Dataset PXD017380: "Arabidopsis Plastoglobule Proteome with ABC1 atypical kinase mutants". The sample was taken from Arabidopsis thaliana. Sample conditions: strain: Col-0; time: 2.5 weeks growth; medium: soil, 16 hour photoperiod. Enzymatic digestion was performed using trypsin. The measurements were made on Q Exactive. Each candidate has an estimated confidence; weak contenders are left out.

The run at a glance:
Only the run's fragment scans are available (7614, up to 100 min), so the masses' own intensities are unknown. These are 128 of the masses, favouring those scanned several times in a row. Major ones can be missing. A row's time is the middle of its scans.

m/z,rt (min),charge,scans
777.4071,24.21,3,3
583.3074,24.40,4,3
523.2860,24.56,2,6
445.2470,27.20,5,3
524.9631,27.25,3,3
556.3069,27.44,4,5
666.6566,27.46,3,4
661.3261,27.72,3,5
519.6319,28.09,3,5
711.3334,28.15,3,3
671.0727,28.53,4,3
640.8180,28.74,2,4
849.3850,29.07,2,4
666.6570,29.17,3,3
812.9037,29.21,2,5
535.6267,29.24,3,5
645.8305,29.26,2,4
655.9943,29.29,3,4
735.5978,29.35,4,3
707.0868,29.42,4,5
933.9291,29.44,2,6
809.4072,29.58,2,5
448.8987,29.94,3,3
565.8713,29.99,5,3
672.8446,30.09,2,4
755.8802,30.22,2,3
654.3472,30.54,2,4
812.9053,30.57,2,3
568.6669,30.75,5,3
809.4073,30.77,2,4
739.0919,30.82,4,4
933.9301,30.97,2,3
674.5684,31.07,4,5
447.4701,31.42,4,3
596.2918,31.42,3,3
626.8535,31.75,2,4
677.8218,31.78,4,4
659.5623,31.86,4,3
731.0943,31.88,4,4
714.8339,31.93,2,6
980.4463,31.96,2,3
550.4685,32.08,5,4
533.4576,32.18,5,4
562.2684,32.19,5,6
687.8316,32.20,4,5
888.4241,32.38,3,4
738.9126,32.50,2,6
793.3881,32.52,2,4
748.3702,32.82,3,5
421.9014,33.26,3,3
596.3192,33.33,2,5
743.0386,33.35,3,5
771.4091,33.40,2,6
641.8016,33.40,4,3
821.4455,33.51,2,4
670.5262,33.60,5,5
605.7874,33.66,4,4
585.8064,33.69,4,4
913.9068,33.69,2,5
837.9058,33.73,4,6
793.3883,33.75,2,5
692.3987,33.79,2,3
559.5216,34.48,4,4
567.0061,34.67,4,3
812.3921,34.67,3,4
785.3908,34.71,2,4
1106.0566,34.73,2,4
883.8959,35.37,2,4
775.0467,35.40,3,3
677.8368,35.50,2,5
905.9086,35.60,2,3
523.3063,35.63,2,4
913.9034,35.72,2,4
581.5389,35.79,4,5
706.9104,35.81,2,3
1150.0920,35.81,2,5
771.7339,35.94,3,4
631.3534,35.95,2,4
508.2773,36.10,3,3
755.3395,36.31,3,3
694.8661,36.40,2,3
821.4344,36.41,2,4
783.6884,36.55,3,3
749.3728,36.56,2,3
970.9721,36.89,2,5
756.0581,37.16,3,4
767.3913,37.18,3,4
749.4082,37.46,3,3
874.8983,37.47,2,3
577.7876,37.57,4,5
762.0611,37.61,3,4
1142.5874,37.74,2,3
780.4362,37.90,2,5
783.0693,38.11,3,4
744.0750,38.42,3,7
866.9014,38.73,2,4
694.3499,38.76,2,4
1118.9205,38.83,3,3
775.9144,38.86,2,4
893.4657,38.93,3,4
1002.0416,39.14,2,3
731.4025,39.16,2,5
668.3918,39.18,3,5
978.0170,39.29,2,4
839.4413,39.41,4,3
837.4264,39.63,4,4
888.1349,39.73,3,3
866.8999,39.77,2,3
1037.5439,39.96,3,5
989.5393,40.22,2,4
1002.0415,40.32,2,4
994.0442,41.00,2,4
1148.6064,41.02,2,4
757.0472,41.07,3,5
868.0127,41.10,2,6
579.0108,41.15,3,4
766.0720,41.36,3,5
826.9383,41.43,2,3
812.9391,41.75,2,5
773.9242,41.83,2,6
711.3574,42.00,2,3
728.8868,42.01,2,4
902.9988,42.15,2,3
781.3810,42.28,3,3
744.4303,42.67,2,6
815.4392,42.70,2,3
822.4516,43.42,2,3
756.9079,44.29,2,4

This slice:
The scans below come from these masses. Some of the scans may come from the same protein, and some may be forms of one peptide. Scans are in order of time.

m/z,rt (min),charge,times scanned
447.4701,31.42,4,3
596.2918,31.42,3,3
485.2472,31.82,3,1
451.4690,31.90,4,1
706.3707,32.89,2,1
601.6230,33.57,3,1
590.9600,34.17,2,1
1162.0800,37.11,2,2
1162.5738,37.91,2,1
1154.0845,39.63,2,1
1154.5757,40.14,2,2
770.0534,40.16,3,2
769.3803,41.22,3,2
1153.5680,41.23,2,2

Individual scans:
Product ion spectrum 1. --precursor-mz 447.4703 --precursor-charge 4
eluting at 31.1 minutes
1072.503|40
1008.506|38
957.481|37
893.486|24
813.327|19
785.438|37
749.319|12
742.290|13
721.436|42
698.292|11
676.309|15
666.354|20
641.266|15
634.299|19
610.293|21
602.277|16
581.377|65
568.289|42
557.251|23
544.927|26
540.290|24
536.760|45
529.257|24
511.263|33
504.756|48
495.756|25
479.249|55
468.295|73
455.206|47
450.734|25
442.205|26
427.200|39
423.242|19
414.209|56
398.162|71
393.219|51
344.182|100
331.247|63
Fragment ions: 468.295 y4, 581.377 y5, 785.438 y7, 393.219 y7^2, 450.734 y8^2, 957.481 y9, 479.249 y9^2, 1072.503 y10, 536.760 y10^2, 610.293 y11^2, 544.927 y14^3, 455.206 b4, 568.289 b5, 721.436 y7-CH4SO, 893.486 y9-CH4SO, 1008.506 y10-CH4SO, 504.756 y10-CH4SO^2, 540.290 a5, 511.263 int PYHL
Top candidate: GPYHLFDGDGM[+15.9949]LHAIK [very high, 99%]
From: Probable carotenoid cleavage dioxygenase 4, chloroplastic (CCD4, O49675)

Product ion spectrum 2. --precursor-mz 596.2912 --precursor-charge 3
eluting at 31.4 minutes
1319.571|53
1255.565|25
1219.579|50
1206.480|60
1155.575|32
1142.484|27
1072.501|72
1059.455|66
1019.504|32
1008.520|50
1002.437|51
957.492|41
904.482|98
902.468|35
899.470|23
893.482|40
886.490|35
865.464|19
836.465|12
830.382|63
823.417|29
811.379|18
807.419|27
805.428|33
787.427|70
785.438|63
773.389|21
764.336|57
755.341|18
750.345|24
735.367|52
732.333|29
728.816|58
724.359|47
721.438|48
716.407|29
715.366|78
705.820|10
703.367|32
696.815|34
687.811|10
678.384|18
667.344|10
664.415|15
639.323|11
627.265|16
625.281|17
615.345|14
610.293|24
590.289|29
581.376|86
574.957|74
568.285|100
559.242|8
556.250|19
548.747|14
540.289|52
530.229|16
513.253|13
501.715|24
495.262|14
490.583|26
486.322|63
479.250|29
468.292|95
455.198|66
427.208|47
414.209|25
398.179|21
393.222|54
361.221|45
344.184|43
Same neutral mass as scan 1, at another charge and at about the same time. The peaks in common include that scan's y4, y5, y7, y7^2, y9, y9^2, y10 and y11^2.
Fragment ions: 468.292 y4, 581.376 y5, 785.438 y7, 393.222 y7^2, 957.492 y9, 479.250 y9^2, 1072.501 y10, 1219.579 y11, 610.293 y11^2, 735.367 y13^2, 455.198 b4, 568.285 b5, 715.366 b6, 830.382 b7, 1002.437 b9, 501.715 b9^2, 1059.455 b10, 530.229 b10^2, 1206.480 b11, 1319.571 b12, 728.816 b13^2, 764.336 b14^2, 664.415 y6-CH4SO, 721.438 y7-CH4SO, 361.221 y7-CH4SO^2, 836.465 y8-CH4SO, 893.482 y9-CH4SO, 1155.575 y11-CH4SO, 703.367 y13-CH4SO^2, 1142.484 b11-CH4SO, 1255.565 b12-CH4SO, 755.341 b14-H2O^2, 427.208 a4, 540.289 a5, 574.957 p-CH4SO^3, 590.289 p-H2O^3, 398.179 int PYH
Top candidate: GPYHLFDGDGM[+15.9949]LHAIK [very high, 99%]
From: Probable carotenoid cleavage dioxygenase 4, chloroplastic (CCD4, O49675)

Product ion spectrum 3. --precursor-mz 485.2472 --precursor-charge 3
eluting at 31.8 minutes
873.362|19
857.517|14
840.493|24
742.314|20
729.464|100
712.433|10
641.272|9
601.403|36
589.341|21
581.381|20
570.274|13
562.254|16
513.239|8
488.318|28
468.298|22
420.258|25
Relative to scan 2, this peptide measures about 333.13 Da lighter. The peaks in common include scan 2's y4 and y5. Moved by the same mass, divided by the ion's charge: scan 2's b11 to 873.362 (b8 here), b13^2 to 562.254 (b10^2 here).
Fragment ions: 468.298 y4, 581.381 y5, 712.433 y6, 513.239 b4, 570.274 b5, 742.314 b7, 873.362 b8, 562.254 b10^2
Top candidate: HLFDGDGMLHAIK [very high, 99%]
From: Probable carotenoid cleavage dioxygenase 4, chloroplastic (CCD4, O49675)

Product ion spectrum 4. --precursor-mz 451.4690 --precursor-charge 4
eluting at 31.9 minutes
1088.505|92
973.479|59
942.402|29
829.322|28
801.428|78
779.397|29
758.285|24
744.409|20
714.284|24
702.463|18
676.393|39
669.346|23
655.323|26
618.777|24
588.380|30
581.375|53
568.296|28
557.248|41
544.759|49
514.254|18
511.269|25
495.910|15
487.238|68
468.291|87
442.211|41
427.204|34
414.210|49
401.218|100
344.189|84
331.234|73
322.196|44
Relative to scan 1, the neutral mass is about 15.99 Da heavier. The peaks in common include scan 1's y4 and y5. Shifted by that mass, divided by the ion's charge: that scan's y7 to 801.428, y7^2 to 401.218, y9 to 973.479, y9^2 to 487.238, y10 to 1088.505.
Fragment ions: 331.234 y3, 468.291 y4, 581.375 y5, 744.409 y6, 801.428 y7, 401.218 y7^2, 973.479 y9, 487.238 y9^2, 1088.505 y10, 544.759 y10^2, 495.910 y13^3, 511.269 int PYHL
Top candidate: GPYHLFDGDGM[+31.9898]LHAIK [high, 90%]
From: Probable carotenoid cleavage dioxygenase 4, chloroplastic (CCD4, O49675)

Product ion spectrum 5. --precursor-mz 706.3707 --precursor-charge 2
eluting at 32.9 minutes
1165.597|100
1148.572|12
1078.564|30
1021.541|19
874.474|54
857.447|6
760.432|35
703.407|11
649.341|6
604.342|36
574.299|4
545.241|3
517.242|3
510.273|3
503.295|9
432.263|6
Fragment ions: 503.295 y5, 604.342 y6, 703.407 y7, 760.432 y8, 874.474 y9, 1021.541 y10, 1078.564 y11, 1165.597 y12, 857.447 y9-NH3, 574.299 y12-H2O^2, 1148.572 b12-H2O
Top candidate: VFSGFNGVTASVAR [very high, 99%]
From: Probable carotenoid cleavage dioxygenase 4, chloroplastic (CCD4, O49675)

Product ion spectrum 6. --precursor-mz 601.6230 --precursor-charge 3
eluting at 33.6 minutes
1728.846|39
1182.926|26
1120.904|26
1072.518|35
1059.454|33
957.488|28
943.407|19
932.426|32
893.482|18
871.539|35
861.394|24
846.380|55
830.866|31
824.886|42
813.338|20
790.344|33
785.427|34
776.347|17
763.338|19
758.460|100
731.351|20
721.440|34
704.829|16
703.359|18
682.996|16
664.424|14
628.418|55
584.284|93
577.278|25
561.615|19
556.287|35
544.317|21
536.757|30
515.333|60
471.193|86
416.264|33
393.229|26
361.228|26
Fragment ions: 785.427 y7, 957.488 y9, 1072.518 y10, 536.757 y10^2, 824.886 y14^2, 471.193 b4, 584.284 b5, 731.351 b6, 846.380 b7, 721.440 y7-CH4SO, 893.482 y9-CH4SO, 763.338 b14-H2O^2, 556.287 a5, 703.359 a6, 577.278 int YH[+15.9949]LF
Top candidate: GPYH[+15.9949]LFDGDGM[+15.9949]LHAIK [very low, 30%] or GP[+15.9949]YHLFDGDGM[+15.9949]LHAIK [very low, 5%]
From: Probable carotenoid cleavage dioxygenase 4, chloroplastic (CCD4, O49675), if the peptide is right

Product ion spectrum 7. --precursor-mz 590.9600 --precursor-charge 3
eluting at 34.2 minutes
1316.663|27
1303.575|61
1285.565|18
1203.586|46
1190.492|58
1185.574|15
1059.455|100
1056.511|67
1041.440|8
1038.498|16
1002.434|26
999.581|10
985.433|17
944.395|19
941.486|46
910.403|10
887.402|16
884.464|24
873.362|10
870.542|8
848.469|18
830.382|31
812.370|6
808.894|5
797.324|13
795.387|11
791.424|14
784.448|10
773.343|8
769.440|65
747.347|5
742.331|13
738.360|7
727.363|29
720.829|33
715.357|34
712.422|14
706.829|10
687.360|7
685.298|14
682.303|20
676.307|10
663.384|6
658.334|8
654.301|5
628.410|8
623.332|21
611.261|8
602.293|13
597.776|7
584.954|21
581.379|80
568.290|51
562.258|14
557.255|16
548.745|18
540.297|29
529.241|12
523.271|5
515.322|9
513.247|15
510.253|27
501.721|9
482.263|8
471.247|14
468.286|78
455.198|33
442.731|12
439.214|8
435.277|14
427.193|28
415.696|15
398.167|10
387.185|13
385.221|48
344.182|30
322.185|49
Against scan 2, this peptide measures about 15.99 Da lighter. The peaks in common include scan 2's b5, b6, b7, b9, b9^2, b10, y4 and y5. Shifted by that mass, divided by the ion's charge: scan 2's b11 to 1190.492, b12 to 1303.575, b13^2 to 720.829, y7 to 769.440, y7^2 to 385.221.
Fragment ions: 468.286 y4, 581.379 y5, 712.422 y6, 769.440 y7, 385.221 y7^2, 884.464 y8, 442.731 y8^2, 941.486 y9, 471.247 y9^2, 1056.511 y10, 1203.586 y11, 602.293 y11^2, 1316.663 y12, 727.363 y13^2, 808.894 y14^2, 455.198 b4, 568.290 b5, 715.357 b6, 830.382 b7, 415.696 b7^2, 887.402 b8, 1002.434 b9, 501.721 b9^2, 1059.455 b10, 1190.492 b11, 1303.575 b12, 720.829 b13^2, 1038.498 y10-H2O, 1185.574 y11-H2O, 812.370 b7-H2O, 1041.440 b10-H2O, 1285.565 b12-H2O, 747.347 b14-H2O^2, 687.360 a6, 584.954 p-H2O^3, 322.185 int LHA, 439.214 int GMLH, 513.247 int HLFD, 658.334 int PYHLF
Top candidate: GPYHLFDGDGMLHAIK [very high, 99%]
From: Probable carotenoid cleavage dioxygenase 4, chloroplastic (CCD4, O49675)

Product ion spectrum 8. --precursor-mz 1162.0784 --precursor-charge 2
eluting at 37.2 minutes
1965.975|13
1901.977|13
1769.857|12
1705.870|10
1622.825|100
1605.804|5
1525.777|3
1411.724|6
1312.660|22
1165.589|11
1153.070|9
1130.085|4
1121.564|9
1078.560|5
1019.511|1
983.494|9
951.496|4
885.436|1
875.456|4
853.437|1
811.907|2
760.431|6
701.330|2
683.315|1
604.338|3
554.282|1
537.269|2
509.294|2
Against scan 5, the neutral mass is about 911.42 Da heavier. Shared peaks include that scan's y6, y8, y11 and y12.
Fragment ions: 604.338 y6, 760.431 y8, 1078.560 y11, 1165.589 y12, 1312.660 y13, 1411.724 y14, 1525.777 y15, 1622.825 y16, 811.907 y16^2, 1769.857 y17, 885.436 y17^2, 1965.975 y19, 983.494 y19^2, 701.330 b7, 1605.804 y16-NH3, 1705.870 y17-CH4SO, 853.437 y17-CH4SO^2, 1901.977 y19-CH4SO, 951.496 y19-CH4SO^2, 537.269 b6-NH3, 683.315 b7-H2O, 1153.070 p-H2O^2
Top candidate: QTGAPVM[+15.9949]PNVFSGFNGVTASVAR [high, 90%]
From: Probable carotenoid cleavage dioxygenase 4, chloroplastic (CCD4, O49675)

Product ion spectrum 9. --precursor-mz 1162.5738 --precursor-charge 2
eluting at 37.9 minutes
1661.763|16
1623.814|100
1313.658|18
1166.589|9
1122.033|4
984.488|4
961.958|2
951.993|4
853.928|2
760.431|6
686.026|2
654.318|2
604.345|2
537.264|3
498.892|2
Relative to scan 8, this peptide measures about 0.99 Da heavier. Shared peaks include that scan's y6 and y8. Shifted by that mass: scan 8's y12 to 1166.589, y13 to 1313.658, y16 to 1623.814.
Fragment ions: 604.345 y6, 760.431 y8, 1166.589 y12, 1313.658 y13, 1623.814 y16, 537.264 b6-NH3
Top candidate: QTGAPVM[+15.9949]PNVFSGFN[+0.9840]GVTASVAR [low, 55%]
From: Probable carotenoid cleavage dioxygenase 4, chloroplastic (CCD4, O49675), if the peptide is right

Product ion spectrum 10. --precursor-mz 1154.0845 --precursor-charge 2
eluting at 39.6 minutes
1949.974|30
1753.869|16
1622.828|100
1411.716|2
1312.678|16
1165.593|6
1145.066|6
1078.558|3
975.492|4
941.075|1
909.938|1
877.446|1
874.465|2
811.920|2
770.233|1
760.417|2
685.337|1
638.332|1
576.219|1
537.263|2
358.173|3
Compared with scan 8, this peptide measures about 15.99 Da lighter. Shared peaks include scan 8's y8, y11, y12, y13, y14, y16 and y16^2. Shifted by that mass, divided by the ion's charge: that scan's b7 to 685.337, y17 to 1753.869, y17^2 to 877.446, y19 to 1949.974, y19^2 to 975.492.
Fragment ions: 760.417 y8, 874.465 y9, 1078.558 y11, 1165.593 y12, 1312.678 y13, 1411.716 y14, 1622.828 y16, 811.920 y16^2, 1753.869 y17, 877.446 y17^2, 1949.974 y19, 975.492 y19^2, 358.173 b4, 685.337 b7, 537.263 b6-NH3, 1145.066 p-H2O^2, 638.332 int PVMPNV
Top candidate: QTGAPVMPNVFSGFNGVTASVAR [high, 90%]
From: Probable carotenoid cleavage dioxygenase 4, chloroplastic (CCD4, O49675)

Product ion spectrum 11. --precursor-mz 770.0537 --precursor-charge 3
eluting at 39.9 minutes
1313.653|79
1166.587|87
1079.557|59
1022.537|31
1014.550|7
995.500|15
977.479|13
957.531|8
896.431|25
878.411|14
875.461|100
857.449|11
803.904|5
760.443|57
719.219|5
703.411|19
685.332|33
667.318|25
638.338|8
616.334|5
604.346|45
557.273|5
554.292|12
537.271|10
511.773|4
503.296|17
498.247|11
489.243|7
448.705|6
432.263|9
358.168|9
Against scan 10, this peptide measures about 0.98 Da heavier. The peaks in common include that scan's b4 and b7. Moved by the same mass: scan 10's y9 to 875.461, y11 to 1079.557, y12 to 1166.587, y13 to 1313.653.
Fragment ions: 432.263 y4, 503.296 y5, 604.346 y6, 703.411 y7, 760.443 y8, 875.461 y9, 1022.537 y10, 511.773 y10^2, 1079.557 y11, 1166.587 y12, 1313.653 y13, 358.168 b4, 554.292 b6, 685.332 b7, 896.431 b9, 995.500 b10, 857.449 y9-H2O, 803.904 y16-NH3^2, 537.271 b6-NH3, 667.318 b7-H2O, 878.411 b9-H2O, 977.479 b10-H2O, 638.338 int PVMPNV
Top candidate: QTGAPVMPNVFSGFN[+0.9840]GVTASVAR [very high, 99%]
From: Probable carotenoid cleavage dioxygenase 4, chloroplastic (CCD4, O49675)

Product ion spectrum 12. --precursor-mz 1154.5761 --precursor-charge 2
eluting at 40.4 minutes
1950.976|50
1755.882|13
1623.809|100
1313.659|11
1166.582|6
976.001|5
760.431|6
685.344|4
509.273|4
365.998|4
The same neutral mass as scan 11, at another charge and at about the same time. The peaks in common include that scan's b7, y8, y12 and y13.
Fragment ions: 760.431 y8, 1166.582 y12, 1313.659 y13, 1623.809 y16, 1950.976 y19, 976.001 y19^2, 685.344 b7
Top candidate: QTGAPVMPNVFSGFN[+0.9840]GVTASVAR [low, 55%]
From: Probable carotenoid cleavage dioxygenase 4, chloroplastic (CCD4, O49675), if the peptide is right

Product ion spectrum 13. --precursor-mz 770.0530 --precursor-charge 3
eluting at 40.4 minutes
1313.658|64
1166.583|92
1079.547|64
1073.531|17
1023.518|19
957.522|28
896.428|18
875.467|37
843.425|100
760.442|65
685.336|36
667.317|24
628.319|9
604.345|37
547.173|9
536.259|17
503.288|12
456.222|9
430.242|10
The same precursor as scan 11. Recurring here: scan 11's b9, y5, y6, y8, y9, y11, y12 and y13.
Fragment ions: 503.288 y5, 604.345 y6, 760.442 y8, 875.467 y9, 1079.547 y11, 1166.583 y12, 1313.658 y13, 685.336 b7, 896.428 b9, 667.317 b7-H2O
Top candidate: QTGAPVMPNVFSGFN[+0.9840]GVTASVAR [high, 90%]
From: Probable carotenoid cleavage dioxygenase 4, chloroplastic (CCD4, O49675)

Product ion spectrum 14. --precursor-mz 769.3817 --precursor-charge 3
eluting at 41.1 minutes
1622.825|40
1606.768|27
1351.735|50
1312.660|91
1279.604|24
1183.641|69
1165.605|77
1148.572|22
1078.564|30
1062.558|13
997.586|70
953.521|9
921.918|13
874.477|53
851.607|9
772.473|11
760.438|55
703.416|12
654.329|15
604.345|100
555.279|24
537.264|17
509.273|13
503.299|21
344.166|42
Against scan 8, this peptide measures about 17.02 Da lighter. Shared peaks include scan 8's y6, y8, y11, y12, y13 and y16.
Fragment ions: 503.299 y5, 604.345 y6, 703.416 y7, 760.438 y8, 874.477 y9, 1078.564 y11, 1165.605 y12, 1312.660 y13, 1622.825 y16, 537.264 b6, 1148.572 y12-NH3, 509.273 a6, 344.166 int PVM[+15.9949], 654.329 int PVM[+15.9949]PNV
Top candidate: [-17.0265]-QTGAPVM[+15.9949]PNVFSGFNGVTASVAR [high, 90%]
From: Probable carotenoid cleavage dioxygenase 4, chloroplastic (CCD4, O49675)

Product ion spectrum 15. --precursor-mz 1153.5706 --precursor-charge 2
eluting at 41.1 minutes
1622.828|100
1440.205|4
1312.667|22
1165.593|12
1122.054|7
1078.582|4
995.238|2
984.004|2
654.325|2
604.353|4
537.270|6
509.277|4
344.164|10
The same neutral mass as scan 14, in a different charge state and at about the same time. Recurring here: scan 14's b6, y6, y11, y12, y13 and y16.
Fragment ions: 604.353 y6, 1078.582 y11, 1165.593 y12, 1312.667 y13, 1622.828 y16, 537.270 b6, 509.277 a6, 344.164 int PVM[+15.9949]
Top candidate: [-17.0265]-QTGAPVM[+15.9949]PNVFSGFNGVTASVAR [high, 90%]
From: Probable carotenoid cleavage dioxygenase 4, chloroplastic (CCD4, O49675)

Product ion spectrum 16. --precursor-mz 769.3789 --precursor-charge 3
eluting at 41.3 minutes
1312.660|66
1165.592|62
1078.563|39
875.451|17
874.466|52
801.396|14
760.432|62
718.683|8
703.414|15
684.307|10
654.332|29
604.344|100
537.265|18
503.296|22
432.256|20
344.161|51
Same precursor as scan 14 and at about the same time. The peaks in common include that scan's y5, y6, y7, y8, y9, y11, y12 and y13.
Fragment ions: 432.256 y4, 503.296 y5, 604.344 y6, 703.414 y7, 760.432 y8, 874.466 y9, 1078.563 y11, 1165.592 y12, 1312.660 y13, 537.265 b6, 684.307 b7, 344.161 int PVM[+15.9949]
Top candidate: [-17.0265]-QTGAPVM[+15.9949]PNVFSGFNGVTASVAR [very high, 99%]
From: Probable carotenoid cleavage dioxygenase 4, chloroplastic (CCD4, O49675)

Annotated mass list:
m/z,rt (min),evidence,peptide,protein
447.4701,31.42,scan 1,GPYHLFDGDGM[+15.9949]LHAIK,CCD4
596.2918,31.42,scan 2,GPYHLFDGDGM[+15.9949]LHAIK,CCD4
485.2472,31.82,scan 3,HLFDGDGMLHAIK,CCD4
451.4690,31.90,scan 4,GPYHLFDGDGM[+31.9898]LHAIK,CCD4
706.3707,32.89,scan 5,VFSGFNGVTASVAR,CCD4
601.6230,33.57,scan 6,GPYH[+15.9949]LFDGDGM[+15.9949]LHAIK (only a guess),"CCD4, if the peptide is right"
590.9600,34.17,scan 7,GPYHLFDGDGMLHAIK,CCD4
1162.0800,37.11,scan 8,QTGAPVM[+15.9949]PNVFSGFNGVTASVAR,CCD4
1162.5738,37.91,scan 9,QTGAPVM[+15.9949]PNVFSGFN[+0.9840]GVTASVAR (uncertain),"CCD4, if the peptide is right"
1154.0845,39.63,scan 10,QTGAPVMPNVFSGFNGVTASVAR,CCD4
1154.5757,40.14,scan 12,QTGAPVMPNVFSGFN[+0.9840]GVTASVAR (uncertain),"CCD4, if the peptide is right"
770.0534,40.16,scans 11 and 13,QTGAPVMPNVFSGFN[+0.9840]GVTASVAR,CCD4
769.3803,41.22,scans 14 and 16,[-17.0265]-QTGAPVM[+15.9949]PNVFSGFNGVTASVAR,CCD4
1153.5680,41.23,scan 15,[-17.0265]-QTGAPVM[+15.9949]PNVFSGFNGVTASVAR,CCD4

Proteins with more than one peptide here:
- Scans 1, 2, 3, 4, 5, 7, 8, 10, 11, 13, 14, 15 and 16: 4 peptides of Probable carotenoid cleavage dioxygenase 4, chloroplastic (CCD4, O49675). These scans cover residues 155-170 and 193-215 of its 595 residues. Scans 6, 9 and 12 may belong here too.